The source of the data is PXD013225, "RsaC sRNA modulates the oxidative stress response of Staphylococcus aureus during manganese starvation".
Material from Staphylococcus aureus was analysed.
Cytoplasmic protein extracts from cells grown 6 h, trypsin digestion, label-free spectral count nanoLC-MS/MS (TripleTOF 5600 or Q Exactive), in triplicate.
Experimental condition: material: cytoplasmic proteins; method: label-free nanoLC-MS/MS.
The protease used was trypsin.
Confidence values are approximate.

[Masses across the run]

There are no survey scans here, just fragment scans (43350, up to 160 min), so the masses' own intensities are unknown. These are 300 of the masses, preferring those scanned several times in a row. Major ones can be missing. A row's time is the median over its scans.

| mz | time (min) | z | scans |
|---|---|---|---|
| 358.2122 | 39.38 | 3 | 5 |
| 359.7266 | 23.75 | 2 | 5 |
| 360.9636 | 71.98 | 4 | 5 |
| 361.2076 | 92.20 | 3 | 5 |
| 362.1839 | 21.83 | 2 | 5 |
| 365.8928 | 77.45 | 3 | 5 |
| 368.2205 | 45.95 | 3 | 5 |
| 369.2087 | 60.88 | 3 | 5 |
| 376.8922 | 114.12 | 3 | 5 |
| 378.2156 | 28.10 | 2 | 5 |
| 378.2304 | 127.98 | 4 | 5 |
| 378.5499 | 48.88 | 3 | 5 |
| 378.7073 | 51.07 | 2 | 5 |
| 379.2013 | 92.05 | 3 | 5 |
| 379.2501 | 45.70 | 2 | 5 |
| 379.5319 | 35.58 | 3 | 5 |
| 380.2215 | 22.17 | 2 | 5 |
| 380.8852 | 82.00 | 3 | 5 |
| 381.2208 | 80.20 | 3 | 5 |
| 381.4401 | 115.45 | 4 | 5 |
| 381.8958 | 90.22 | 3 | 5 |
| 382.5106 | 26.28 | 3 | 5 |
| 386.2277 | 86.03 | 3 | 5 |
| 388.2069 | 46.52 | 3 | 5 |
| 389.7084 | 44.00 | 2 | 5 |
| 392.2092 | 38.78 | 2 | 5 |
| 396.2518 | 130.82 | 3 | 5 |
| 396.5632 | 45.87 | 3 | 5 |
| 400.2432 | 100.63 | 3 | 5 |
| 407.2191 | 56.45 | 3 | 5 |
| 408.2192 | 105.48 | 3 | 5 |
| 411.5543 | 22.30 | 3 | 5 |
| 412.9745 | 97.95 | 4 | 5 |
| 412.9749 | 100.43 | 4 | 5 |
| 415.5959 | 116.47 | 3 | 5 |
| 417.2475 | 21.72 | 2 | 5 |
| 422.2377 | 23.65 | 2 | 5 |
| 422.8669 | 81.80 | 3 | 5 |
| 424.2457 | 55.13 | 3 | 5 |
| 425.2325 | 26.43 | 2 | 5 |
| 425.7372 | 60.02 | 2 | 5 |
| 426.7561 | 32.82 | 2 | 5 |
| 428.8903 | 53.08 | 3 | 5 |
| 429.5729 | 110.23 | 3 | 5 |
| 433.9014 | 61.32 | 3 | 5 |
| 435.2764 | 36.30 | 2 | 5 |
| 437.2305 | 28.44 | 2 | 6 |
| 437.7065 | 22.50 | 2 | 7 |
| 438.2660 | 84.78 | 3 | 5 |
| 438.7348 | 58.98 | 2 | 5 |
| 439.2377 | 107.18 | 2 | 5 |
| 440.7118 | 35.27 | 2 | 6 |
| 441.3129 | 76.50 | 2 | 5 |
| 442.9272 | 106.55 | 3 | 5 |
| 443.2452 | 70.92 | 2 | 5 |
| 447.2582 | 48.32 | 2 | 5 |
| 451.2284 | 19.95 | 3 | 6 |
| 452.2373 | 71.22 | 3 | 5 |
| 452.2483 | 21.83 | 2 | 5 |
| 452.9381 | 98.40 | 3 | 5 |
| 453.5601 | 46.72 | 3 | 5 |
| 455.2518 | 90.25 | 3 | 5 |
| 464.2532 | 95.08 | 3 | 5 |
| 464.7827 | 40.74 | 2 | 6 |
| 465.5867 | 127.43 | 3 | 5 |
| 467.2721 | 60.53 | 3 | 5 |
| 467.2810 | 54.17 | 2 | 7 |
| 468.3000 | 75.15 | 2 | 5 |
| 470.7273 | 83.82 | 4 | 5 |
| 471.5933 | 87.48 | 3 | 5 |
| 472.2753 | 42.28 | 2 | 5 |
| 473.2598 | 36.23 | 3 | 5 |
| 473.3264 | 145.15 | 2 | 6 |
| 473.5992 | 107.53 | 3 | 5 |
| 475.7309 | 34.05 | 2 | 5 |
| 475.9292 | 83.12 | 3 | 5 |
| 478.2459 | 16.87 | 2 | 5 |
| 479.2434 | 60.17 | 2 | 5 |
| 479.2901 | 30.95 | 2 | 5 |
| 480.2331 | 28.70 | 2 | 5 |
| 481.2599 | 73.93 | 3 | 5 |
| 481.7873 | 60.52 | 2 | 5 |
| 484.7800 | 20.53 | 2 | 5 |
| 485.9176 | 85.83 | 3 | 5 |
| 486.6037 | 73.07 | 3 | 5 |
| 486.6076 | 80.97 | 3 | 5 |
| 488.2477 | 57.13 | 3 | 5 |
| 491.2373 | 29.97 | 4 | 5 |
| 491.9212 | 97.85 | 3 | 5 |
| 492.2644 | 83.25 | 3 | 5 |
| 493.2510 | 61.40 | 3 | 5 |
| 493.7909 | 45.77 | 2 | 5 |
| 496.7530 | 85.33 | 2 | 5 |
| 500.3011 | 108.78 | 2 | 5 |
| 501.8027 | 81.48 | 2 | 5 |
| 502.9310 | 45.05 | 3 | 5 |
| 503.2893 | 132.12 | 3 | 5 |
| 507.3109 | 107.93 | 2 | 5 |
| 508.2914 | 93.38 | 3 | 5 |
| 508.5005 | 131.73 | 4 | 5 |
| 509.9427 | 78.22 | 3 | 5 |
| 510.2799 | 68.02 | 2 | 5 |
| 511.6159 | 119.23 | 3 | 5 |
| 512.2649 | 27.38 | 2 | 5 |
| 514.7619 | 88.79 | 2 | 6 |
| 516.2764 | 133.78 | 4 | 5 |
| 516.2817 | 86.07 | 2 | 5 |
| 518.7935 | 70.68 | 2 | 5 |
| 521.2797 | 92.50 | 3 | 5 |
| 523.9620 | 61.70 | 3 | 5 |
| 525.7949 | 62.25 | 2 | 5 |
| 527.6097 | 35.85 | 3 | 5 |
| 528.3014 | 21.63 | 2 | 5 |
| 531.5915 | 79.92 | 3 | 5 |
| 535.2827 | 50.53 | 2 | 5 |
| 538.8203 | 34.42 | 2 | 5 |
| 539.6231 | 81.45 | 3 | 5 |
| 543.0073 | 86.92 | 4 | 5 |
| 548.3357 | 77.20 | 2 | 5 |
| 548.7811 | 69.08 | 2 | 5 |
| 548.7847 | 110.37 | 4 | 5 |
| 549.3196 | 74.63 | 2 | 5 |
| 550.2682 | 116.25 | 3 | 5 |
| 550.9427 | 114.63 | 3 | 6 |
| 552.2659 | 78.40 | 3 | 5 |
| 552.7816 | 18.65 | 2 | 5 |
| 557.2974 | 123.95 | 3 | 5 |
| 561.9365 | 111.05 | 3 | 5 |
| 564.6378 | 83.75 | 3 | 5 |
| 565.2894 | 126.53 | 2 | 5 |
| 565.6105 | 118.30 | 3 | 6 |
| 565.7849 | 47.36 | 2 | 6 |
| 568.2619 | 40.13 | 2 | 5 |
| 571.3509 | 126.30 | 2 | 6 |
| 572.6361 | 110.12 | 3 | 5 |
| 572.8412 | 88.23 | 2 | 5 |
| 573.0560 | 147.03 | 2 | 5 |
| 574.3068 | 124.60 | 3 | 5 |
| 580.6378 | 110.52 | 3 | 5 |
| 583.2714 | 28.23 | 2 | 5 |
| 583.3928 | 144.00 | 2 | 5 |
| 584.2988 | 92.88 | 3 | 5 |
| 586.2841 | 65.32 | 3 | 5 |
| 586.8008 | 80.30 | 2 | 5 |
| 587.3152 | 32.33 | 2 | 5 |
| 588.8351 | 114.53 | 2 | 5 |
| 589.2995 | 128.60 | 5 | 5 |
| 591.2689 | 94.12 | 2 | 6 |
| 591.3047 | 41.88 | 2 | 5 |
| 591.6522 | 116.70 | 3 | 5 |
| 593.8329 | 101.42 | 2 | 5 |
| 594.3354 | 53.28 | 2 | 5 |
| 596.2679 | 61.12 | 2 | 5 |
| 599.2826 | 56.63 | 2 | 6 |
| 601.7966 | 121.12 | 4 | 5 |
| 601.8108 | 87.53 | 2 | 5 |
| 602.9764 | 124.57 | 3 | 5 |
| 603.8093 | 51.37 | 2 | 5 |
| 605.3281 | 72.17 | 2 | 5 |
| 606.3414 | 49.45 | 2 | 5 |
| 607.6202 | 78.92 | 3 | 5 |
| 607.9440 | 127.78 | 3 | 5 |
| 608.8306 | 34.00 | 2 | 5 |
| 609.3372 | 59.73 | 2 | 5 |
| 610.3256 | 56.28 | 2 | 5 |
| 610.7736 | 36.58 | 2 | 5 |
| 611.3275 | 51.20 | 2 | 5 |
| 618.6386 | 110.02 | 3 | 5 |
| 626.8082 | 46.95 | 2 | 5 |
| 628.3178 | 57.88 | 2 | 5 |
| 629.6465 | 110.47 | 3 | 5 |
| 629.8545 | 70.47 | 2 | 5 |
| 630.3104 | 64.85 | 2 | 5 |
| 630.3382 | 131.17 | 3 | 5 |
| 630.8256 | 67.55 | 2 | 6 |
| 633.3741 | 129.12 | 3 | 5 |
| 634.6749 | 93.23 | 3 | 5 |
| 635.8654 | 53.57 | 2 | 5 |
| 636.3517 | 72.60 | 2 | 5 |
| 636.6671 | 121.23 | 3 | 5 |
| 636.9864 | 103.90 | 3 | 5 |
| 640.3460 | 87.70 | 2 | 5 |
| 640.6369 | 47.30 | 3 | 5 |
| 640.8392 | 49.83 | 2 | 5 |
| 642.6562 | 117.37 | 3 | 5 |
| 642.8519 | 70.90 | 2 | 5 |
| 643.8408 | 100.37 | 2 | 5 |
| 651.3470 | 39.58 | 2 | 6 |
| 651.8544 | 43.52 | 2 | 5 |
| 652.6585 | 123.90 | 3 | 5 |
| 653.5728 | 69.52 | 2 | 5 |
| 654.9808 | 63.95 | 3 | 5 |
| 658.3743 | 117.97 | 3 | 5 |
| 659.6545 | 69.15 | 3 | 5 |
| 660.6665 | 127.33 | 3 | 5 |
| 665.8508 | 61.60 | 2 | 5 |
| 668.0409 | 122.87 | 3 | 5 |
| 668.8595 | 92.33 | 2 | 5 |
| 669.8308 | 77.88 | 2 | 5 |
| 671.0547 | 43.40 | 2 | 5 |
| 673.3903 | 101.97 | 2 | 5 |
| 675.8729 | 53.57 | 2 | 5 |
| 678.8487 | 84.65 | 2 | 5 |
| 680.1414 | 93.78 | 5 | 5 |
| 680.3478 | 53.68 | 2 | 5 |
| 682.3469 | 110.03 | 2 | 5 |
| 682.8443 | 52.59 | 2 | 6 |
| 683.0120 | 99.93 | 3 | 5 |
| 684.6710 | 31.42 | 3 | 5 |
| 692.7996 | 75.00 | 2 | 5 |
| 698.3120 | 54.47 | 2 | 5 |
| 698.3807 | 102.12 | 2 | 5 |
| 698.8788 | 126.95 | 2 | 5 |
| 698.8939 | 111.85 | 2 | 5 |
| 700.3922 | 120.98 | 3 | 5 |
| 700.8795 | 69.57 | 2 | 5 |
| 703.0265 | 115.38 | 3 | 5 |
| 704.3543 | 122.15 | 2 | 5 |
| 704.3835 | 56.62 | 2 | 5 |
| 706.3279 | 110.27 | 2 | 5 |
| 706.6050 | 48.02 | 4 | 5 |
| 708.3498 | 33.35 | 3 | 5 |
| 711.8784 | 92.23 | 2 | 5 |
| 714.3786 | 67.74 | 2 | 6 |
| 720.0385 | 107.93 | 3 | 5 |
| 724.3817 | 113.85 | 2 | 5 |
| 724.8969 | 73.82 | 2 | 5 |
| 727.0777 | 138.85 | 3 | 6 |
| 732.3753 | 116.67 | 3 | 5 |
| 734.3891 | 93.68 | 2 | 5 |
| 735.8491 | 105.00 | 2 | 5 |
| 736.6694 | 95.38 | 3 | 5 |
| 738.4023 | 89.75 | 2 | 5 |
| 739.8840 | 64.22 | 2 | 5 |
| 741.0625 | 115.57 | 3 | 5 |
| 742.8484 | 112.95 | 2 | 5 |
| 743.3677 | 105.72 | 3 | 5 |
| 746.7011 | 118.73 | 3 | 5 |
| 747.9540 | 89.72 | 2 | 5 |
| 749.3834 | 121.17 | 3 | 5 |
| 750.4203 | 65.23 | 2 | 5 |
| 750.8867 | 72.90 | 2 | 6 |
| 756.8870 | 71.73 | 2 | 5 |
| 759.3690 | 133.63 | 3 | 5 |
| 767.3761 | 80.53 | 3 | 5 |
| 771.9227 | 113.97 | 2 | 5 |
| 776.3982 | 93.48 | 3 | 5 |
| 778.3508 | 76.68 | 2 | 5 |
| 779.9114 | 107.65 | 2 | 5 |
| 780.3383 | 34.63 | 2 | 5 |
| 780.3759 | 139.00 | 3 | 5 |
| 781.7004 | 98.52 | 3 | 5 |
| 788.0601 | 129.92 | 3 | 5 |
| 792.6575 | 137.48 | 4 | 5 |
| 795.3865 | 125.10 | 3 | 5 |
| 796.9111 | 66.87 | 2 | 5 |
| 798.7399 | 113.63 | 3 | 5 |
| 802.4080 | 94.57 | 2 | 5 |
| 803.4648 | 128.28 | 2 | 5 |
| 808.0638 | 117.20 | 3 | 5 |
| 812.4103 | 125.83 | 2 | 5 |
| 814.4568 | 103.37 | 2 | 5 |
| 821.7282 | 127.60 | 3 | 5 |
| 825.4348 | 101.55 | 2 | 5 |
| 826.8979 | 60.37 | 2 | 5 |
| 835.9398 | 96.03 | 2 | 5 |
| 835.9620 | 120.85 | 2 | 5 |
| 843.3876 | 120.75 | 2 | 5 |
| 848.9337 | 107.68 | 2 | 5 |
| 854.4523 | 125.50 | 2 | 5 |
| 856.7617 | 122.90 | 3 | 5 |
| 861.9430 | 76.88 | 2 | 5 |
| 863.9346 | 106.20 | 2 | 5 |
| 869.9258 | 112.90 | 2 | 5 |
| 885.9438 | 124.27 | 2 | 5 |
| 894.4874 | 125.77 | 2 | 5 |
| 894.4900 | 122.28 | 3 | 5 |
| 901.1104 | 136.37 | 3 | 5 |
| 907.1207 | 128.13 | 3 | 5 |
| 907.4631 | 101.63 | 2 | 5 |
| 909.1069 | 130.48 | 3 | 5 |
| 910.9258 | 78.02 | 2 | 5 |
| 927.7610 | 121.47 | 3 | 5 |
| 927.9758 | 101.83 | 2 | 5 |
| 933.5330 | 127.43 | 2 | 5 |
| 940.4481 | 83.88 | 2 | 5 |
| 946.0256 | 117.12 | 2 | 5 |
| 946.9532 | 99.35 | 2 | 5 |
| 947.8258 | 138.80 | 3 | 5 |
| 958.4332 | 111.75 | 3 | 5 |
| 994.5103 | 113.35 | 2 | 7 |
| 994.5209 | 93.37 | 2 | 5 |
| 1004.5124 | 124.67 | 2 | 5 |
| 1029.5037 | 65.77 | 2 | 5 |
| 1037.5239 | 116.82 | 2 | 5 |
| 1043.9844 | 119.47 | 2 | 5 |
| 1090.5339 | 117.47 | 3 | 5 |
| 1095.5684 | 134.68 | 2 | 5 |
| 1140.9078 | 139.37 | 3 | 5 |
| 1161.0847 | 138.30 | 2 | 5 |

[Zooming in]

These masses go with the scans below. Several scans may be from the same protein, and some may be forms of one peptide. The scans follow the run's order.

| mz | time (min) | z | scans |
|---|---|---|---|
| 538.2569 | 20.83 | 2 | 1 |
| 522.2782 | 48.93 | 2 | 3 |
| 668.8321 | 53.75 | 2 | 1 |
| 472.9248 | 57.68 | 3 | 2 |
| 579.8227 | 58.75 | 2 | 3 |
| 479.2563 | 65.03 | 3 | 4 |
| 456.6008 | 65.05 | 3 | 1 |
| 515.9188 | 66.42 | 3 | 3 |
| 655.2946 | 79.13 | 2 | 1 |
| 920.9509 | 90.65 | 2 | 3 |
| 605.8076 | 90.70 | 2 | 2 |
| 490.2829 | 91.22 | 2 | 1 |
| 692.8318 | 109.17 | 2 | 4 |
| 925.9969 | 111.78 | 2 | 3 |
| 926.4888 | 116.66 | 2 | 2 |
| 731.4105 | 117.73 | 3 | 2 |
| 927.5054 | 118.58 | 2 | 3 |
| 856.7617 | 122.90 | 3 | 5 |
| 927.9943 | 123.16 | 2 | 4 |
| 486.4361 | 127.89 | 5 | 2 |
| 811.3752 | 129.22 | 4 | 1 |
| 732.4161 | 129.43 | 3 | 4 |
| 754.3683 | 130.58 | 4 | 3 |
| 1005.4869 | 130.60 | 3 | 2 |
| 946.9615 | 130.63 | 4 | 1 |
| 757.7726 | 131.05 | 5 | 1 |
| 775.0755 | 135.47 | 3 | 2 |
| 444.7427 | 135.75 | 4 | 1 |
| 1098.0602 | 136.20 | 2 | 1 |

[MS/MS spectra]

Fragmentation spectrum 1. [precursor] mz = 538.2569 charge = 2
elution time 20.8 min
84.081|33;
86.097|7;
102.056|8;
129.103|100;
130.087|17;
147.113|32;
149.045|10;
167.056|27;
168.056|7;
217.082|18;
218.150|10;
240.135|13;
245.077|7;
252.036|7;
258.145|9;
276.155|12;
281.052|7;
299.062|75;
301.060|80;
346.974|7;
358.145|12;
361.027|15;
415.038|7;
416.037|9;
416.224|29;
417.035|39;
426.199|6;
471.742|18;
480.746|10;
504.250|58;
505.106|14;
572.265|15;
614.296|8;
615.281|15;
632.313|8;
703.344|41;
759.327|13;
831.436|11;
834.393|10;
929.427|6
Annotation:
ion	m/z
immonium K-NH3	84.08
immonium E	102.06
y1-H2O+	129.10
y1-NH3+	130.09
y1+	147.11
a2+	217.08
b2+	245.08
y2-H2O+	258.15
y2+	276.16
int PME	358.15
y7++	416.22
b4-H2O+	426.20
y8-H2O++	471.74
y8++	480.75
y4+	504.25
b5+	572.27
y5-H2O+	614.30
y5-NH3+	615.28
y5+	632.31
y6+	703.34
y7+	831.44
Likeliest peptide: DEKAQPMEK, probability 0.99

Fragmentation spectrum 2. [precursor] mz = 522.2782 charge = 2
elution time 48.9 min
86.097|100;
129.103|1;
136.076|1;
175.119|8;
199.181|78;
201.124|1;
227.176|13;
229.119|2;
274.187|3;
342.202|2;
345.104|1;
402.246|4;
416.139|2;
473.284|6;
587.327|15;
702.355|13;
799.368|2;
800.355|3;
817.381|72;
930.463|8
Annotation:
ion	m/z
immonium L/I	86.10
y1+	175.12
a2+	199.18
int ID-CO	201.12
b2+	227.18
int ID	229.12
y2+	274.19
b3+	342.20
int DDN	345.10
y3+	402.25
int DDNA	416.14
y4+	473.28
y5+	587.33
y6+	702.36
y7-H2O+	799.37
y7-NH3+	800.36
y7+	817.38
y8+	930.46
Likeliest peptide: LIDDNAQVR, probability 0.99

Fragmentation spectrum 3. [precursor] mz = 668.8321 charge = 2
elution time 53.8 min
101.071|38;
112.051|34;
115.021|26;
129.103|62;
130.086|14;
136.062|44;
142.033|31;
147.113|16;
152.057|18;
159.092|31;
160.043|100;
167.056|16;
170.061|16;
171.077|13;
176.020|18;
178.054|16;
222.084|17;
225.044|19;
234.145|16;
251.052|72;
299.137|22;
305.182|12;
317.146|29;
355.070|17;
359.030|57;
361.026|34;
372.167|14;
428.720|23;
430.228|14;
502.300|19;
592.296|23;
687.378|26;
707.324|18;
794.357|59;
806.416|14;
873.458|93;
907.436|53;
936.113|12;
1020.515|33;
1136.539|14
Annotation:
ion	m/z
immonium Q	101.07
y1-H2O+	129.10
y1-NH3+	130.09
y1+	147.11
b2-H2O+	171.08
y2+	234.15
b3-H2O+	299.14
b3+	317.15
b4+	430.23
y5+	592.30
y6+	707.32
y7+	794.36
y8+	907.44
y9+	1020.52
Likeliest peptide: STQLLSDTQESK, probability 0.99

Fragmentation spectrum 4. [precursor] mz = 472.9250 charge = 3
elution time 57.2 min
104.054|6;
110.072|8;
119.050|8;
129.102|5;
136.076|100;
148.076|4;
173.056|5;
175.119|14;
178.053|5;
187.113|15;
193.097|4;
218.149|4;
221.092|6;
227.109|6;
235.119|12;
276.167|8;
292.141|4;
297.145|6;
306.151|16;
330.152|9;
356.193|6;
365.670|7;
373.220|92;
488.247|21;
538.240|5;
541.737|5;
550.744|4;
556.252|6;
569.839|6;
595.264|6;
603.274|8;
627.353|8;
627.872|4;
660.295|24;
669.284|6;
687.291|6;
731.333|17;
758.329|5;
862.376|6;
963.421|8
Annotation:
ion	m/z
y1-H2O+	129.10
immonium Y	136.08
y2+	218.15
y10++	569.84
y11++	627.35
Likeliest peptide: YDQVRQPNVVAK, probability 0.85; or none of these, probability 0.15
Another precursor seems to contribute: YGPHTMAGDDPTR (3+, m/z 473.21): y1+ 175.12, b2+ 221.09, y2+ 276.17, y3+ 373.22, y4+ 488.25, b5+ 556.25, y5+ 603.27, y6+ 660.30, b6+ 687.29, y7+ 731.33, b7+ 758.33, y8+ 862.38, y9+ 963.42

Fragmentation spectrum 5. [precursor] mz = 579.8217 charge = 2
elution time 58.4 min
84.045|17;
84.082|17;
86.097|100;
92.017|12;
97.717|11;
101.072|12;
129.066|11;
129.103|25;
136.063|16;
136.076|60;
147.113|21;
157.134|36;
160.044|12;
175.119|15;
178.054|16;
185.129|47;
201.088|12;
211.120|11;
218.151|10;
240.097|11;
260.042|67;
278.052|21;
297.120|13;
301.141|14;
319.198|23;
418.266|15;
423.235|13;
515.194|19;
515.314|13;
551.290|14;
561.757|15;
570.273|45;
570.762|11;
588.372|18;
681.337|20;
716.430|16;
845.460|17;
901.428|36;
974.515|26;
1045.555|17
Annotation:
ion	m/z
immonium E-H2O	84.05
immonium K-NH3	84.08
immonium L/I	86.10
immonium Q	101.07
y1-H2O+	129.10
y1+	147.11
a2+	157.13
b2+	185.13
y2+	218.15
y3+	319.20
y4+	418.27
y8++	423.24
y6+	588.37
y7+	716.43
y9+	974.52
y10+	1045.56
Likeliest peptide: IAEEQGLVTAK, probability 0.99

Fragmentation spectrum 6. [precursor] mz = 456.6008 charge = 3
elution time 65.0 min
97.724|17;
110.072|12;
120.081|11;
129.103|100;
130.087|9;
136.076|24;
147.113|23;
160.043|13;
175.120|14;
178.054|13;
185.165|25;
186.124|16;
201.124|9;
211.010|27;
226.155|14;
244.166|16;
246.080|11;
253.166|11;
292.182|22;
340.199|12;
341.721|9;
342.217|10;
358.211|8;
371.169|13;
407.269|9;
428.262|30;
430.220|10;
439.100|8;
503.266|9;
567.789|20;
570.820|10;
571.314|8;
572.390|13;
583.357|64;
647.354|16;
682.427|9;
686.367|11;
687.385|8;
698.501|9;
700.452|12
Annotation:
ion	m/z
y1-H2O+	129.10
y1-NH3+	130.09
y1+	147.11
y2-H2O+	226.16
y2+	244.17
y5++	292.18
y3-H2O+	340.20
y6++	341.72
y3+	358.21
y10++	570.82
y5+	583.36
y6+	682.43
b6+	686.37
Likeliest peptide: VKETVEVPKNPK, probability 0.99

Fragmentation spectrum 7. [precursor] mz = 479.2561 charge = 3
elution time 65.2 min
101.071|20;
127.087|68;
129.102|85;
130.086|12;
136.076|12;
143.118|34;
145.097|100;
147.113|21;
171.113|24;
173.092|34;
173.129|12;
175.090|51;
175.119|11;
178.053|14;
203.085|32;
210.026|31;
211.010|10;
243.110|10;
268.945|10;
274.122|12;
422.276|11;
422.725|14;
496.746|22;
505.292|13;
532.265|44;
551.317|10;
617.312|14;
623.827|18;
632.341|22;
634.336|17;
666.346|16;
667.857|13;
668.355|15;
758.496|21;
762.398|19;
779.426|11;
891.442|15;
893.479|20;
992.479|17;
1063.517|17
Annotation:
ion	m/z
immonium Q	101.07
y1-H2O+	129.10
y1-NH3+	130.09
a2+	145.10
y1+	147.11
b2+	173.09
y3+	422.28
y4+	551.32
y10-NH3++	623.83
y10++	632.34
y5+	666.35
y11++	667.86
y11++ M+1	668.36
y6-NH3+	762.40
y6+	779.43
y7+	893.48
Likeliest peptide: TANQKNLDEFKK, probability 0.99
Another precursor seems to contribute: AMAVATEQEMKAR (3+, m/z 479.24): y1+ 175.12, b2+ 203.09, b3+ 274.12, y4+ 505.29, y5+ 634.34, y8+ 992.48, y9+ 1063.52

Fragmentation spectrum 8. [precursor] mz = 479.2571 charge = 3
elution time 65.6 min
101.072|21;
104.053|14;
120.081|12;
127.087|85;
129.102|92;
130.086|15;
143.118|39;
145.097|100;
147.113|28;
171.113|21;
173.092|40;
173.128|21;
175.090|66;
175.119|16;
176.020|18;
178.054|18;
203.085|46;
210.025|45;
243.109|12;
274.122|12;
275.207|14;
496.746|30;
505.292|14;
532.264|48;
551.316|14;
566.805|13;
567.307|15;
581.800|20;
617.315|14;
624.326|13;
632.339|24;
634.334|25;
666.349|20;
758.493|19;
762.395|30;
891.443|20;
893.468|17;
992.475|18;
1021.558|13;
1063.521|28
The same precursor as scan 7 and at about the same time. Shared peaks include scan 7's b2+, y1+, y4+, y5+, y7+ and y10++.
Annotation:
ion	m/z
immonium Q	101.07
immonium F	120.08
y1-H2O+	129.10
y1-NH3+	130.09
a2+	145.10
y1+	147.11
b2+	173.09
y2+	275.21
y4+	551.32
y9-NH3++	566.81
y9-NH3++ M+1	567.31
y10++	632.34
y5+	666.35
y6-NH3+	762.40
y7+	893.47
y8+	1021.56
Likeliest peptide: TANQKNLDEFKK, probability 0.99
Another precursor seems to contribute: AMAVATEQEMKAR (3+, m/z 479.24): y1+ 175.12, b2+ 203.09, b3+ 274.12, y4+ 505.29, y5+ 634.33, y9+ 1063.52

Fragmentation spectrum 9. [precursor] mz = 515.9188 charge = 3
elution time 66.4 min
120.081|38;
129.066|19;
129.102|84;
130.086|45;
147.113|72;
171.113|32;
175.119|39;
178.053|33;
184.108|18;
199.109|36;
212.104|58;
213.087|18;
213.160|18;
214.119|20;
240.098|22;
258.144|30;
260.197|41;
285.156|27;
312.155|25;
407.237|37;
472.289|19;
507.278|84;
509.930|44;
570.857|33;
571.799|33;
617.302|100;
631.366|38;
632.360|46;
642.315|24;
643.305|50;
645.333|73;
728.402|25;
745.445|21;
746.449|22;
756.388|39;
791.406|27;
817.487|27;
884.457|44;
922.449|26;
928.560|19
Annotation:
ion	m/z
y1-H2O+	129.10
y1-NH3+	130.09
y1+	147.11
a2+	171.11
b2+	199.11
y2+	260.20
a3+	285.16
int PDV	312.16
y10++	617.30
y6+	791.41
y7+	922.45
Likeliest peptide: TPNPDVMC(+57.02)NKEIK, probability 0.99

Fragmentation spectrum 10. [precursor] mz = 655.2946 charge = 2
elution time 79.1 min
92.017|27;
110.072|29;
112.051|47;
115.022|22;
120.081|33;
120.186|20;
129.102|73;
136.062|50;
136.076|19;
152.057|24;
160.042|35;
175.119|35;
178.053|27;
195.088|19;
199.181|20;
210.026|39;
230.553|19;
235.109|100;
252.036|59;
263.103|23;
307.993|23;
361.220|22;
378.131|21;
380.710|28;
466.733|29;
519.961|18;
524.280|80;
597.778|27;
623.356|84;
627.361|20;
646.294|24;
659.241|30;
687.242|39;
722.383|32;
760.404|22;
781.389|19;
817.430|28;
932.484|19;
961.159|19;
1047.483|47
Annotation:
ion	m/z
immonium H	110.07
immonium F	120.08
immonium Y	136.08
y1+	175.12
int GH	195.09
a2+	235.11
b2+	263.10
y3+	361.22
b3+	378.13
y6++	380.71
y8++	466.73
y4+	524.28
y10++	597.78
y5+	623.36
prec-H2O++	646.29
a6+	659.24
b6+	687.24
y6+	760.40
y7+	817.43
y9+	1047.48
Likeliest peptide: DFDDGHVYVSR, probability 0.99

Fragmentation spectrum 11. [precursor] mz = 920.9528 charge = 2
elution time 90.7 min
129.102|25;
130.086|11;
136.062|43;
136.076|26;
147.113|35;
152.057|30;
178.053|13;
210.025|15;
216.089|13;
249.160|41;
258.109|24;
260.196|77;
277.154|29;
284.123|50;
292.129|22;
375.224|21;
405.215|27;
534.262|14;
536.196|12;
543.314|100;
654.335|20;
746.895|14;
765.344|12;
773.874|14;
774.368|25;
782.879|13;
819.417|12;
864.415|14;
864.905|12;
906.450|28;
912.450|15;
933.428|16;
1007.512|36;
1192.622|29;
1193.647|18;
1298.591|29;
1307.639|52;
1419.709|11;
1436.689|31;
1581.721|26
Annotation: nothing assigned
Likeliest peptide: none found

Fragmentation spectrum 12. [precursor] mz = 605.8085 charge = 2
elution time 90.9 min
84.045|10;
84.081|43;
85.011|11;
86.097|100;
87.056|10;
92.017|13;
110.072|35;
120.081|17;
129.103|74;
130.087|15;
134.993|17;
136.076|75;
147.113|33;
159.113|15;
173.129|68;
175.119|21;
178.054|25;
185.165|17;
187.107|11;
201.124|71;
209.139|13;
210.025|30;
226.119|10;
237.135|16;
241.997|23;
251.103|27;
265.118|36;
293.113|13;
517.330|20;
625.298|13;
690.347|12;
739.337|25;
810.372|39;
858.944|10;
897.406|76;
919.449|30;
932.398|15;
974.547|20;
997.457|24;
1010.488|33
Annotation:
ion	m/z
immonium L/I	86.10
immonium N	87.06
immonium F	120.08
a2+	173.13
y1+	175.12
b2+	201.12
y5+	625.30
y6+	739.34
y7+	810.37
y8+	897.41
y9+	1010.49
Likeliest peptide: SLLSANSDTFR, probability 0.99

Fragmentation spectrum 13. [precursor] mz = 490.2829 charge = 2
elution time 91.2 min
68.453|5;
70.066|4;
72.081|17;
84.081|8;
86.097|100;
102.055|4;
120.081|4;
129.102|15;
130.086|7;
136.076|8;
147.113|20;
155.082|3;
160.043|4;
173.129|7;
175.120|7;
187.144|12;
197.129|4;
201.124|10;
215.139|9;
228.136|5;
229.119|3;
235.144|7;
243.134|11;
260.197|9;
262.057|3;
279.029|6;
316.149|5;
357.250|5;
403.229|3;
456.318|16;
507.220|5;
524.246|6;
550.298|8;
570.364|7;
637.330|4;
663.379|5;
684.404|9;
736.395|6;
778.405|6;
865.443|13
Annotation:
ion	m/z
immonium P	70.07
immonium V	72.08
immonium K-NH3	84.08
immonium L/I	86.10
y1-H2O+	129.10
y1-NH3+	130.09
y1+	147.11
a2+	155.08
int PV	197.13
int LN	228.14
y2+	260.20
y4+	456.32
b5-NH3+	507.22
b5+	524.25
y5+	570.36
y6+	684.40
Likeliest peptide: (-17.03)-QALNNPVLK, probability 0.99
Another precursor seems to contribute: ISDLFVER (2+, m/z 489.77): y1+ 175.12, b2+ 201.12, b3+ 316.15, y3+ 403.23, y4+ 550.30, y5+ 663.38, y6+ 778.41, y7+ 865.44

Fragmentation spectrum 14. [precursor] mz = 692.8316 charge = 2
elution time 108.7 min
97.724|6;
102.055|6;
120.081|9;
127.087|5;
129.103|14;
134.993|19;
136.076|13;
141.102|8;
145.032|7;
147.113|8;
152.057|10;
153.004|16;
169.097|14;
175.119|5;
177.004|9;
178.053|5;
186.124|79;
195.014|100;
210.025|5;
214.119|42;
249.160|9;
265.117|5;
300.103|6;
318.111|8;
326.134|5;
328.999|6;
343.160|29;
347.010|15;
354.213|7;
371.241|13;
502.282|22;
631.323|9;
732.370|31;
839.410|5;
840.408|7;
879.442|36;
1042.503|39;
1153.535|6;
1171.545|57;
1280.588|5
Annotation:
ion	m/z
immonium E	102.06
immonium F	120.08
immonium Y	136.08
y1+	175.12
a2+	186.12
b2+	214.12
b3-NH3+	326.13
b3+	343.16
y3-NH3+	354.21
y3+	371.24
y4+	502.28
y5+	631.32
y6+	732.37
y7+	879.44
y8+	1042.50
y9-H2O+	1153.54
y9+	1171.55
Likeliest peptide: NVEYFTEMPVR, probability 0.99

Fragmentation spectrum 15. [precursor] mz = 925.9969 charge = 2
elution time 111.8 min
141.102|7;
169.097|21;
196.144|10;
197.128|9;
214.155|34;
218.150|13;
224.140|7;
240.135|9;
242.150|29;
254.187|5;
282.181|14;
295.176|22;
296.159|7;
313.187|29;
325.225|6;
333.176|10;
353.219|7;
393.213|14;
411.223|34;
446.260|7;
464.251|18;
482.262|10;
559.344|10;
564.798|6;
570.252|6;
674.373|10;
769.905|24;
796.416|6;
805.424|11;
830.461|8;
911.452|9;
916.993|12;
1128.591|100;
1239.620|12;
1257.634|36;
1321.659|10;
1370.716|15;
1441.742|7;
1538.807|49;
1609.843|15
Annotation:
ion	m/z
int AP-CO	141.10
int AP	169.10
a2+	214.16
y2+	218.15
b2-H2O+	224.14
int APA	240.14
b2+	242.15
int IAP	282.18
b3-H2O+	295.18
b3-NH3+	296.16
b3+	313.19
y3+	333.18
int IAPA	353.22
b4-NH3+	393.21
int PAIE	411.22
y4+	446.26
b5-NH3+	464.25
y5+	559.34
y11++	564.80
int PSNGVD	570.25
y6+	674.37
y15++	769.91
y16-H2O++	796.42
y16++	805.42
y8+	830.46
prec-H2O++	916.99
y11+	1128.59
y12-H2O+	1239.62
y12+	1257.63
y13+	1370.72
y14+	1441.74
y15+	1538.81
y16+	1609.84
Likeliest peptide: QIAPAIEPSNGVDIIDAK, probability 0.99

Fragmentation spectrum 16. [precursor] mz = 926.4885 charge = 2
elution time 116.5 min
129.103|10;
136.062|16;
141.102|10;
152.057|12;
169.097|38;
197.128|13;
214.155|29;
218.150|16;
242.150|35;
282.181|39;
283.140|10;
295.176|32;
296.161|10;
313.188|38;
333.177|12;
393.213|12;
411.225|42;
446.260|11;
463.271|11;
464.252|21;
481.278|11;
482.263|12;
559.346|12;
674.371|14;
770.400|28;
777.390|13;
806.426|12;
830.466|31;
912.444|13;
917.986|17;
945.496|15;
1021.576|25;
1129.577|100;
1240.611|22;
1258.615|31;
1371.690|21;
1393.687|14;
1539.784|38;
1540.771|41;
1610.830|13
Against scan 15, the neutral mass is about 0.98 Da heavier. Recurring here: scan 15's b2+, b3+, y2+, y3+, y4+, y5+, y6+ and y8+. Shifted by that mass, divided by the ion's charge: scan 15's y11+ to 1129.58, y12+ to 1258.62, y13+ to 1371.69, y15+ to 1539.78, y15++ to 770.40.
Annotation:
ion	m/z
y1-H2O+	129.10
int AP-CO	141.10
int AP	169.10
a2+	214.16
y2+	218.15
b2+	242.15
int IAP	282.18
b3-H2O+	295.18
b3-NH3+	296.16
b3+	313.19
y3+	333.18
b4-NH3+	393.21
int PAIE	411.23
y4+	446.26
b5-H2O+	463.27
b5-NH3+	464.25
b5+	481.28
y5+	559.35
y6+	674.37
y15++	770.40
y8+	830.47
prec-NH3++	917.99
y9+	945.50
y11+	1129.58
y12-H2O+	1240.61
y12+	1258.62
y13+	1371.69
y15+	1539.78
y16+	1610.83
Likeliest peptide: QIAPAIEPSN(+0.98)GVDIIDAK, probability 0.98

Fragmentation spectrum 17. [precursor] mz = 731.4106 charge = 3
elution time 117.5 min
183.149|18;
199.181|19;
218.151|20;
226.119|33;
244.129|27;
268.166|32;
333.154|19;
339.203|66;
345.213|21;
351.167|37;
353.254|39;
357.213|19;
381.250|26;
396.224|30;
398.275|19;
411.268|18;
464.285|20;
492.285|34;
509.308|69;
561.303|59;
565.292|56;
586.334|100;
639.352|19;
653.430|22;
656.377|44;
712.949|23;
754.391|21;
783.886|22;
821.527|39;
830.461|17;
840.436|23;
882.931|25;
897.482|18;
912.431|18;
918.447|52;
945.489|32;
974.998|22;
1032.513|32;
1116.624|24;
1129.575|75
Relative to scan 16, this peptide measures about 340.25 Da heavier. The peaks in common include scan 16's y2+, y8+, y9+ and y11+. Shifted by that mass: that scan's b3+ to 653.43 (b6+ here), b5+ to 821.53 (b8+ here).
Annotation:
ion	m/z
y2+	218.15
b8++	411.27
y11++	565.29
b6+	653.43
b8+	821.53
y8+	830.46
y9+	945.49
y10+	1032.51
y11+	1129.58
Likeliest peptide: VIKQIAPAIEPSN(+0.98)GVDIIDAK, probability 0.90

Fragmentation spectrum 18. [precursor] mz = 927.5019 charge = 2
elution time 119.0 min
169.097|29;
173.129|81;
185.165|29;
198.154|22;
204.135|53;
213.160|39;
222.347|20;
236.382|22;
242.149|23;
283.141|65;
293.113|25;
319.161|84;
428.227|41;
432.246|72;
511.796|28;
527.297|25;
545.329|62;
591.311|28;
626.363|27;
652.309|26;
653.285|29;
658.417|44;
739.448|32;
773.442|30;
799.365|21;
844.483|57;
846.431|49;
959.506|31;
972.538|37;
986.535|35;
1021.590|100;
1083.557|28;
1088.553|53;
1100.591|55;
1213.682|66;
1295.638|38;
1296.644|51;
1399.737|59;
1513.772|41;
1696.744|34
Annotation:
ion	m/z
a2+	185.17
y2+	204.14
b2+	213.16
int LQ	242.15
y3+	319.16
y4+	432.25
y5+	545.33
y6+	658.42
y7+	773.44
y8+	844.48
y9+	972.54
y10+	1100.59
y11+	1213.68
y13+	1399.74
Likeliest peptide: VLQNGELQQADILIDGK, probability 0.99

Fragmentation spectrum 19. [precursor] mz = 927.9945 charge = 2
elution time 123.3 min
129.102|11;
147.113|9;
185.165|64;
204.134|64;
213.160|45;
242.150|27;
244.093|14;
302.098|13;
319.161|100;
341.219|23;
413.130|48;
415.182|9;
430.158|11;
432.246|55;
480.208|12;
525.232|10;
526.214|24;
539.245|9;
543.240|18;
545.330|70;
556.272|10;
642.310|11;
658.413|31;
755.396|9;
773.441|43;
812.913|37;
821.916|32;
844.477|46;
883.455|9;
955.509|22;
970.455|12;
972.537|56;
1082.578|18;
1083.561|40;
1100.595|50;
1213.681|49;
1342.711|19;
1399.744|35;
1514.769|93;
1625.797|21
Compared with scan 18, this peptide measures about 0.99 Da heavier. The peaks in common include that scan's y5+, y6+, y7+, y8+, y9+, y10+, y11+ and y13+.
Annotation:
ion	m/z
y1-H2O+	129.10
y1+	147.11
a2+	185.17
y2+	204.13
b2+	213.16
int LQ	242.15
int QN(+0.98)	244.09
int N(+0.98)GE	302.10
y3+	319.16
b3+	341.22
int N(+0.98)GEL	415.18
int QN(+0.98)GE	430.16
y4+	432.25
y5+	545.33
b6+	642.31
y6+	658.41
b7+	755.40
y7+	773.44
y15-H2O++	812.91
y15++	821.92
y8+	844.48
b8+	883.46
y9-NH3+	955.51
y9+	972.54
y10-H2O+	1082.58
y10-NH3+	1083.56
y10+	1100.60
y11+	1213.68
y12+	1342.71
y13+	1399.74
y14+	1514.77
y15-NH3+	1625.80
Likeliest peptide: VLQN(+0.98)GELQQADILIDGK, probability 0.99

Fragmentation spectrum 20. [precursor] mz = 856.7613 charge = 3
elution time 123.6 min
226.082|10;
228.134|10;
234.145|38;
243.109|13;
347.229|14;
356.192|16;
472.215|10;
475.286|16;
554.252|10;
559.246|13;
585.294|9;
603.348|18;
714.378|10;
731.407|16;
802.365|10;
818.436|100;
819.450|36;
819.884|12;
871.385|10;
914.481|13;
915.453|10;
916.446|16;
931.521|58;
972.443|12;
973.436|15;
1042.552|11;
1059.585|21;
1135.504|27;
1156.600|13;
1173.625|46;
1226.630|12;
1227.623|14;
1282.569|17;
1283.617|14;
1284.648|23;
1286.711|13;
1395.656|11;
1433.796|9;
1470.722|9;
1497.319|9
Annotation:
ion	m/z
int LN	228.13
y2+	234.15
int NQ	243.11
y3+	347.23
int LNQ	356.19
int DNNK	472.22
y4+	475.29
b10-H2O++	559.25
y5+	603.35
y6-NH3+	714.38
y6+	731.41
y7+	818.44
b8+	871.39
y8+	931.52
b9+	972.44
y9-NH3+	1042.55
y9+	1059.59
b10+	1135.50
y10-NH3+	1156.60
y10+	1173.63
b11+	1282.57
prec++	1284.65
y11+	1286.71
b12+	1395.66
Likeliest peptide: GVDNNKDQTYFLNQLSQQQLSK, probability 0.99

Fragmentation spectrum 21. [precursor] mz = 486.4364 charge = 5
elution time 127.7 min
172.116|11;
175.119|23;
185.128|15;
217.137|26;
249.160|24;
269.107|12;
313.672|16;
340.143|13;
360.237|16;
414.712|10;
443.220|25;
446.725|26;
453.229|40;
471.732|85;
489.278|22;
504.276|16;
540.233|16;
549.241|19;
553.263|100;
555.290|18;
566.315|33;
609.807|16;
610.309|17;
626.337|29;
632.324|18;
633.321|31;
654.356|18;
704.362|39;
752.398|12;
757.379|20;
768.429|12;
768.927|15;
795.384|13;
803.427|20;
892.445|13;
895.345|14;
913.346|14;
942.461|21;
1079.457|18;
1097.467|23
Annotation:
ion	m/z
y1+	175.12
b2+	185.13
int MH	269.11
y5++	313.67
int AMH	340.14
y3+	360.24
y7++	414.71
y8++	443.22
y9++	471.73
y4+	489.28
b10-H2O++	540.23
b10++	549.24
y10++	553.26
y11++	609.81
y11++ M+1	610.31
y5+	626.34
y6+	757.38
y9+	942.46
b10-H2O+	1079.46
b10+	1097.47
Likeliest peptide: AIVAHC(+57.02)EDNSLIYGGAMHEGKR, probability 0.99

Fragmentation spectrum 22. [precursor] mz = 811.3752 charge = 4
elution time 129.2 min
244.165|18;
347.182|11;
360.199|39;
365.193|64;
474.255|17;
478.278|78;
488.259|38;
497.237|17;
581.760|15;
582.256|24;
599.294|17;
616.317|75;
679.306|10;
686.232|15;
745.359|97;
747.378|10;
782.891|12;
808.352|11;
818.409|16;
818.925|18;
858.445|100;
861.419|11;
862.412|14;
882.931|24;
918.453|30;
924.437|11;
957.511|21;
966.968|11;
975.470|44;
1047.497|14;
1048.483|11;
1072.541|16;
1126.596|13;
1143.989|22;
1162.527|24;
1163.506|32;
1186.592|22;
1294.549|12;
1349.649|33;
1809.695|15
Annotation:
ion	m/z
b3-H2O+	347.18
y3+	360.20
b3+	365.19
b4+	478.28
y4+	488.26
b11++	581.76
y5-NH3+	599.29
y5+	616.32
y6+	745.36
y13++	782.89
y14++	818.41
y7+	858.45
b8+	861.42
y15++	882.93
y16++	918.45
y8+	957.51
y17++	975.47
b10+	1047.50
y9+	1072.54
y10+	1186.59
y11+	1349.65
Likeliest peptide: NIHIPNGDADDMNAEASKYNDVLEQQGQR, probability 0.99

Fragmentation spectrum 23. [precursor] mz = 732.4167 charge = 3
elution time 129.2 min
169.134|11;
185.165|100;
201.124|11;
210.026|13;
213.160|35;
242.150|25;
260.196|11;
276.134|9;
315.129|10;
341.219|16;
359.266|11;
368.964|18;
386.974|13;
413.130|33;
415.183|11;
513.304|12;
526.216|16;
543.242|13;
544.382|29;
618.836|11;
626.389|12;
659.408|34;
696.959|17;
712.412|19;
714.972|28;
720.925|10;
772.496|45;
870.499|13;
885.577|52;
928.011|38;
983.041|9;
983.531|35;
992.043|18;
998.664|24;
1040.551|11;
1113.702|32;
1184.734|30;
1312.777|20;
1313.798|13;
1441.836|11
Relative to scan 19, the neutral mass is about 340.25 Da heavier. The peaks in common include that scan's b2+ and b3+. Moved by the same mass: scan 19's y2+ to 544.38 (y5+ here), y3+ to 659.41 (y6+ here), y4+ to 772.50 (y7+ here), y5+ to 885.58 (y8+ here), y6+ to 998.66 (y9+ here).
Annotation:
ion	m/z
a2+	185.17
b2+	213.16
int LQ	242.15
y2+	260.20
int QAD	315.13
b3+	341.22
y3+	359.27
int N(+0.98)GEL	415.18
y5+	544.38
y6+	659.41
y13-NH3++	712.41
y13++	720.93
y7+	772.50
y16++	870.50
y8+	885.58
y17++	928.01
y18-H2O++	983.04
y18-NH3++	983.53
y18++	992.04
y9+	998.66
y10+	1113.70
y11+	1184.73
y12+	1312.78
Likeliest peptide: VLQN(+0.98)GELQQADILIDGKVIK, probability 0.90

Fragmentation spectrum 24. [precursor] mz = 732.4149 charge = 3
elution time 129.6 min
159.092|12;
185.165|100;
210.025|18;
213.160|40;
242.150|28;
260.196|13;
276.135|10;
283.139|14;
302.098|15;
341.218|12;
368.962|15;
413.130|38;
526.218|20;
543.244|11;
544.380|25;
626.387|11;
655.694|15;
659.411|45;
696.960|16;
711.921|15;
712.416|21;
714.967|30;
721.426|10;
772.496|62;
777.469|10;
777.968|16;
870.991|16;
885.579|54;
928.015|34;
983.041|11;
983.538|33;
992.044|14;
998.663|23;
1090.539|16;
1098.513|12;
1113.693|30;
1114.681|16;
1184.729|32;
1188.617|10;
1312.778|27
The same precursor as scan 23 and at about the same time. Recurring here: that scan's y7+, y8+, y9+, y10+, y11+, y12+, y17++ and y18++.
Annotation:
ion	m/z
a2+	185.17
b2+	213.16
int LQ	242.15
y2+	260.20
int N(+0.98)GE	302.10
b3+	341.22
y5+	544.38
y6+	659.41
y13-H2O++	711.92
y13-NH3++	712.42
y7+	772.50
y14++	777.47
y14++ M+1	777.97
y8+	885.58
y17++	928.02
y18-H2O++	983.04
y18-NH3++	983.54
y18++	992.04
y9+	998.66
y10+	1113.69
y11+	1184.73
y12+	1312.78
Likeliest peptide: VLQN(+0.98)GELQQADILIDGKVIK, probability 0.65; or VLQNGELQ(+0.98)QADILIDGKVIK, probability 0.25
Positional isomers that this scan does not fully resolve.

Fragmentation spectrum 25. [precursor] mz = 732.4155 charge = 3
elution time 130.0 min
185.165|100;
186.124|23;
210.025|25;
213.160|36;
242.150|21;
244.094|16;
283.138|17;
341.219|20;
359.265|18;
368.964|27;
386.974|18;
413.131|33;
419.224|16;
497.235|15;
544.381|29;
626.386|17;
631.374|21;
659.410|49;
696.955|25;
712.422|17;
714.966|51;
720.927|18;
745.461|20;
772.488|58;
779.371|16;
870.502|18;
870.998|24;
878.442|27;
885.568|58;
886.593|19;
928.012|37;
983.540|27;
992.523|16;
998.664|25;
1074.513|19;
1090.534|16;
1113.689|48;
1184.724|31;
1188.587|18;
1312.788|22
Same precursor as scan 23. Recurring here: scan 23's y8+, y9+, y10+, y11+, y12+, y13++, y16++ and y17++.
Annotation:
ion	m/z
a2+	185.17
int GK	186.12
b2+	213.16
int LQ	242.15
int QN(+0.98)	244.09
b3+	341.22
y3+	359.27
y5+	544.38
y6+	659.41
y13++	720.93
y7+	772.49
y16++	870.50
y16++ M+1	871.00
y8+	885.57
y17++	928.01
y18-NH3++	983.54
y9+	998.66
y10+	1113.69
y11+	1184.72
y12+	1312.79
Likeliest peptide: VLQN(+0.98)GELQQADILIDGKVIK, probability 0.90

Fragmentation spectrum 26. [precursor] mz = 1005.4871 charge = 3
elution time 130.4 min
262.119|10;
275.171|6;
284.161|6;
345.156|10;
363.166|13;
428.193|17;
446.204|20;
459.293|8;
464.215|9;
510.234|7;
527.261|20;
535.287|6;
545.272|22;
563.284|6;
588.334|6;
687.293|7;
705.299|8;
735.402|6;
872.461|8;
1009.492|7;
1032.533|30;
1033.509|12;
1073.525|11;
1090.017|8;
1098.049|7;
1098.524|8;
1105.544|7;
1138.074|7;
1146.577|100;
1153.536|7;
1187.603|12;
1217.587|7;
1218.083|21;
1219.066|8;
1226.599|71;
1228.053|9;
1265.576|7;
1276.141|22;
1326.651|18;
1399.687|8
Annotation:
ion	m/z
b3+	262.12
y2+	275.17
b4-H2O+	345.16
b4+	363.17
b5-H2O+	446.20
y4+	459.29
b5+	464.22
a6+	535.29
b6-H2O+	545.27
b6+	563.28
y5+	588.33
b7-H2O+	705.30
y6+	735.40
y7+	872.46
y18++	1032.53
y19++	1098.05
y20-NH3++	1138.07
y20++	1146.58
y10+	1187.60
y21-H2O++	1217.59
y21-NH3++	1218.08
y21++	1226.60
y22++	1276.14
y23++	1326.65
y12+	1399.69
Likeliest peptide: GGFTTVC(+57.02)PMPNTRPVPDSVEHFEALQK, probability 0.99

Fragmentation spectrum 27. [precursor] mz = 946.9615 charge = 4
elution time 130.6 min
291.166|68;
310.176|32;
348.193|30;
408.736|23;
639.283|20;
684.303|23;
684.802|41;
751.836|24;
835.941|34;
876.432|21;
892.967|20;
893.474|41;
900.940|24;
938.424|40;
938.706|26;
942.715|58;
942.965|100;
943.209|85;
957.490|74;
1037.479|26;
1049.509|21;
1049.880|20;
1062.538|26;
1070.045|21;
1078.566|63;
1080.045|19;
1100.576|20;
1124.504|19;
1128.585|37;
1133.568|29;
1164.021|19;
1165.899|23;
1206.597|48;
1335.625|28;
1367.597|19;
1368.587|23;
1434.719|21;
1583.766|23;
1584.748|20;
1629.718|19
Annotation:
ion	m/z
y3+	291.17
y8++	408.74
b6+	639.28
b13++	684.30
y16++	835.94
y17++	892.97
y17++ M+1	893.47
b9+	938.42
prec-NH3++++	942.72
prec-NH3++++ M+1	942.97
prec-NH3++++ M+2	943.21
y18++	957.49
b10+	1037.48
y29+++	1049.51
y10+	1062.54
y20-NH3++	1070.05
y20++	1078.57
b11+	1124.50
y11+	1133.57
b21++	1164.02
b13+	1367.60
b15+	1629.72
Likeliest peptide: VSNSNHGQNVSNEYVNKENPDVILAMDRGQAISGK, probability 0.90

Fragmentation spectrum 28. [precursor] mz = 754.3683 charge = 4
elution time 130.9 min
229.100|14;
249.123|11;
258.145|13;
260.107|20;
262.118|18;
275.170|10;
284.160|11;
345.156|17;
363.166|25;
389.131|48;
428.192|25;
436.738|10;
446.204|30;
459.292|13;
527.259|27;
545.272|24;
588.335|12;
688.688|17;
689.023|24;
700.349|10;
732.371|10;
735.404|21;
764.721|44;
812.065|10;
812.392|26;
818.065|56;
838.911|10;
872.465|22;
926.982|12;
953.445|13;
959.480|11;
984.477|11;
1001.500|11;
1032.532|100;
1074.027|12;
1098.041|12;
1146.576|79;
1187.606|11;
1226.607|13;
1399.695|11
Same neutral mass as scan 26, in a different charge state. Recurring here: scan 26's y5+, y6+, y7+, y10+, y12+, y18++, y19++ and y20++.
Annotation:
ion	m/z
int PM	229.10
int FT	249.12
y2-NH3+	258.15
int VC(+57.02)	260.11
b3+	262.12
y2+	275.17
b4-H2O+	345.16
b4+	363.17
int C(+57.02)PM	389.13
y7++	436.74
b5-H2O+	446.20
y4+	459.29
b6-H2O+	545.27
y5+	588.34
y18+++	688.69
y18+++ M+1	689.02
y12++	700.35
y19+++	732.37
y6+	735.40
y20+++	764.72
y21+++	818.07
y7+	872.47
y16++	926.98
y8-NH3+	984.48
y8+	1001.50
y18++	1032.53
y19++	1098.04
y20++	1146.58
y10+	1187.61
y12+	1399.70
Likeliest peptide: GGFTTVC(+57.02)PMPNTRPVPDSVEHFEALQK, probability 0.99

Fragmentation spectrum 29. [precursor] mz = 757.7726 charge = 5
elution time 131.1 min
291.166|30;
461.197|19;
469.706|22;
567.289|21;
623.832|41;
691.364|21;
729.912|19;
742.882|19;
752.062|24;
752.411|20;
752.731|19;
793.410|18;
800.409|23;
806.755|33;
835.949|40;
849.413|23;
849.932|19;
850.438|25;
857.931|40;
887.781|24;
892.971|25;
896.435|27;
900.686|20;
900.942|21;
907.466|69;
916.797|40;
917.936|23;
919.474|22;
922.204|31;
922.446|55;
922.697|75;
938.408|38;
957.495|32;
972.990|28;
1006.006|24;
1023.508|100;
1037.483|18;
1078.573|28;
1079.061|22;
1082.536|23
The same neutral mass as scan 27, at another charge and at about the same time. Shared peaks include that scan's b9+, b10+, y3+, y16++, y17++, y18++ and y20++.
Annotation:
ion	m/z
y3+	291.17
b9-NH3++	461.20
b9++	469.71
y11++	567.29
y12++	623.83
y14++	729.91
y22+++	806.76
y16++	835.95
y24+++	887.78
y17++	892.97
y25+++	916.80
b9+	938.41
y18++	957.50
b10+	1037.48
y20++	1078.57
Likeliest peptide: VSNSNHGQNVSNEYVNKENPDVILAMDRGQAISGK, probability 0.90

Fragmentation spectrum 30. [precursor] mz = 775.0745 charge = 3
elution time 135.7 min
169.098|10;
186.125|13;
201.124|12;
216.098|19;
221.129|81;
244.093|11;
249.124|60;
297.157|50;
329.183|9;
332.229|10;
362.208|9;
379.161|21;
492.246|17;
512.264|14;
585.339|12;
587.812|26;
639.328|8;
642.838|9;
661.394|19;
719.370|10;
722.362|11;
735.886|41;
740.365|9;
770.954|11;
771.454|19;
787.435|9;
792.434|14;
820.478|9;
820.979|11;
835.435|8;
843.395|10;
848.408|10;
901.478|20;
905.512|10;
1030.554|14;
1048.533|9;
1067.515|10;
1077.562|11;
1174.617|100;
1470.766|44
Annotation:
ion	m/z
int PA	169.10
int GK	186.13
int LS	201.12
int SQ	216.10
a2+	221.13
b2+	249.12
int PAQ	297.16
int LSQ	329.18
y3+	332.23
b3+	362.21
int SQY	379.16
int LSQY	492.25
y11++	587.81
y12-H2O++	642.84
y6+	661.39
y14++	735.89
b6+	740.37
y15++	792.43
b7-H2O+	835.44
y8+	905.51
y10+	1077.56
y11+	1174.62
y14+	1470.77
Likeliest peptide: TFLSQYLPAQPGDMITLDGKK, probability 0.90

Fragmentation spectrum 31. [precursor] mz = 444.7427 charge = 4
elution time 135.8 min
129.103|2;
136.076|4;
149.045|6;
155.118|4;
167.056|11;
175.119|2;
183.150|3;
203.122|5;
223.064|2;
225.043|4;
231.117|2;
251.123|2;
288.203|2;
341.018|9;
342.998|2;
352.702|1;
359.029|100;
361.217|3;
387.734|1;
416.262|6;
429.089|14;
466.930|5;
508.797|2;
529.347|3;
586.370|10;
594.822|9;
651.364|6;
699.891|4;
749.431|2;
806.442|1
Annotation:
ion	m/z
y1+	175.12
a2+	203.12
b2+	231.12
y6++	387.73
y12+++	466.93
y8++	508.80
y10++	594.82
y11++	651.36
y12++	699.89
Likeliest peptide: VMFPIGDIEKSEVRR, probability 0.99
Another precursor seems to contribute: KKLSEYGLQLR (3+, m/z 445.60): y2+ 288.20, y3+ 416.26, y4+ 529.35, y5+ 586.37, y6+ 749.43, b7+ 806.44

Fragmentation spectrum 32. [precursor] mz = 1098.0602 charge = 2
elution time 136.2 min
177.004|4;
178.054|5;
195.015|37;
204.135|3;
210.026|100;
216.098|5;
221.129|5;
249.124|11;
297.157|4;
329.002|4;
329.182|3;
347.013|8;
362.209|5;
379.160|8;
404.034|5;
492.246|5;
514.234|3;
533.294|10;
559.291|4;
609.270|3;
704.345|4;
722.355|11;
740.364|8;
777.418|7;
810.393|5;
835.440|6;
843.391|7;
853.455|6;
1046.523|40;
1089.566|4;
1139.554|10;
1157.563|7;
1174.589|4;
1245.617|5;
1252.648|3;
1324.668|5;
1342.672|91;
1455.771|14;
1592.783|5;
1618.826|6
Relative to scan 30, the neutral mass is about 128.10 Da lighter. Recurring here: scan 30's b2+, b3+ and b6+. Shifted by that mass: scan 30's y3+ to 204.14 (y2+ here), y6+ to 533.29 (y5+ here), y8+ to 777.42 (y7+ here), y11+ to 1046.52 (y10+ here), y14+ to 1342.67 (y13+ here).
Annotation:
ion	m/z
y2+	204.14
int SQ	216.10
a2+	221.13
b2+	249.12
int PAQ	297.16
int LSQ	329.18
b3+	362.21
int SQY	379.16
int LSQY	492.25
int PGDMI	514.23
y5+	533.29
b5-H2O+	559.29
b6-H2O+	722.36
b6+	740.36
y7+	777.42
b7-H2O+	835.44
b7+	853.46
y10+	1046.52
y11-NH3+	1157.56
y11+	1174.59
y12+	1245.62
y13-H2O+	1324.67
y13+	1342.67
y14+	1455.77
y15+	1618.83
Likeliest peptide: TFLSQYLPAQPGDMITLDGK, probability 0.99

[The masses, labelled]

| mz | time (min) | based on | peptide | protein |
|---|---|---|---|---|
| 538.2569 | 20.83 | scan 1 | DEKAQPMEK | pyrC |
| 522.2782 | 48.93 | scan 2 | LIDDNAQVR | pyrC |
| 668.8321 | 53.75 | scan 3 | STQLLSDTQESK | esaA |
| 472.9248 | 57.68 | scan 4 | YDQVRQPNVVAK | Alkaline shock response membrane anchor protein AmaP (A0A6B5DLG6) |
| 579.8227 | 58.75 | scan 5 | IAEEQGLVTAK | mnmA |
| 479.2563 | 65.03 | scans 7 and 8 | TANQKNLDEFKK | Siderophore ABC transporter substrate-binding protein (A0AAW4Y8U6) |
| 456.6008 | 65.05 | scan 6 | VKETVEVPKNPK | Siderophore ABC transporter substrate-binding protein (A0AAW4Y8U6) |
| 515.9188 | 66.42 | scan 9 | TPNPDVMC(+57.02)NKEIK | mnmA |
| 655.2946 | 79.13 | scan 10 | DFDDGHVYVSR | Alkaline shock response membrane anchor protein AmaP (A0A6B5DLG6) |
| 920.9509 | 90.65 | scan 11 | not assigned | - |
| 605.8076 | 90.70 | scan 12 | SLLSANSDTFR | esaA |
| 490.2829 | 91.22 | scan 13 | (-17.03)-QALNNPVLK | Siderophore ABC transporter substrate-binding protein (A0AAW4Y8U6) |
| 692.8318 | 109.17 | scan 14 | NVEYFTEMPVR | Alkaline shock response membrane anchor protein AmaP (A0A6B5DLG6) |
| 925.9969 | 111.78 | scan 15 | QIAPAIEPSNGVDIIDAK | pyrC |
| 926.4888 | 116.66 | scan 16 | QIAPAIEPSN(+0.98)GVDIIDAK | pyrC |
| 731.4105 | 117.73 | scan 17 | VIKQIAPAIEPSN(+0.98)GVDIIDAK | pyrC |
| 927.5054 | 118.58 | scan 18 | VLQNGELQQADILIDGK | pyrC |
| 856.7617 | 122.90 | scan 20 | GVDNNKDQTYFLNQLSQQQLSK | mnmA |
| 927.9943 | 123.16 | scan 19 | VLQN(+0.98)GELQQADILIDGK | pyrC |
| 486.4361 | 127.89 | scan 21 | AIVAHC(+57.02)EDNSLIYGGAMHEGKR | pyrC |
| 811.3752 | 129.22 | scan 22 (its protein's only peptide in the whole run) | NIHIPNGDADDMNAEASKYNDVLEQQGQR | nagB (rests on one peptide) |
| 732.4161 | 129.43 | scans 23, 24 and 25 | VLQN(+0.98)GELQQADILIDGKVIK | pyrC |
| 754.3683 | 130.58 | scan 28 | GGFTTVC(+57.02)PMPNTRPVPDSVEHFEALQK | pyrC |
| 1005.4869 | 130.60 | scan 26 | GGFTTVC(+57.02)PMPNTRPVPDSVEHFEALQK | pyrC |
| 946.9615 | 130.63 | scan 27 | VSNSNHGQNVSNEYVNKENPDVILAMDRGQAISGK | Siderophore ABC transporter substrate-binding protein (A0AAW4Y8U6) |
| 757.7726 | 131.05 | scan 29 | VSNSNHGQNVSNEYVNKENPDVILAMDRGQAISGK | Siderophore ABC transporter substrate-binding protein (A0AAW4Y8U6) |
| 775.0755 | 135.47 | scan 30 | TFLSQYLPAQPGDMITLDGKK | mnmA |
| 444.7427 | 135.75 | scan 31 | VMFPIGDIEKSEVRR | mnmA |
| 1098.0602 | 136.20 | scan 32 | TFLSQYLPAQPGDMITLDGK | mnmA |

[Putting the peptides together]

- Scans 1, 2, 15, 16, 17, 18, 19, 21, 23, 24, 25, 26 and 28: 8 peptides of Dihydroorotase (pyrC, P65905). These scans cover residues 9-46, 82-117, 173-194 and 310-318 of its 424 residues.
- Scans 3 and 12: 2 peptides of Type VII secretion system accessory factor EsaA (esaA, Q99WU3). These scans cover residues 232-242 and 716-727 of its 1009 residues.
- Scans 4, 10 and 14: 3 peptides of Alkaline shock response membrane anchor protein AmaP (CV021_11190, A0A6B5DLG6). These scans cover residues 78-88, 102-113 and 151-161 of its 178 residues.
- Scans 5, 9, 20, 30, 31 and 32: 6 peptides of tRNA-specific 2-thiouridylase MnmA (mnmA, Q931Q6). These scans cover residues 95-107, 144-191 and 208-228 of its 372 residues.
- Scans 6, 7, 8, 13, 27 and 29: 4 peptides of Siderophore ABC transporter substrate-binding protein (LB359_07940, A0AAW4Y8U6). These scans cover residues 60-71, 145-156, 255-289 and 294-302 of its 334 residues.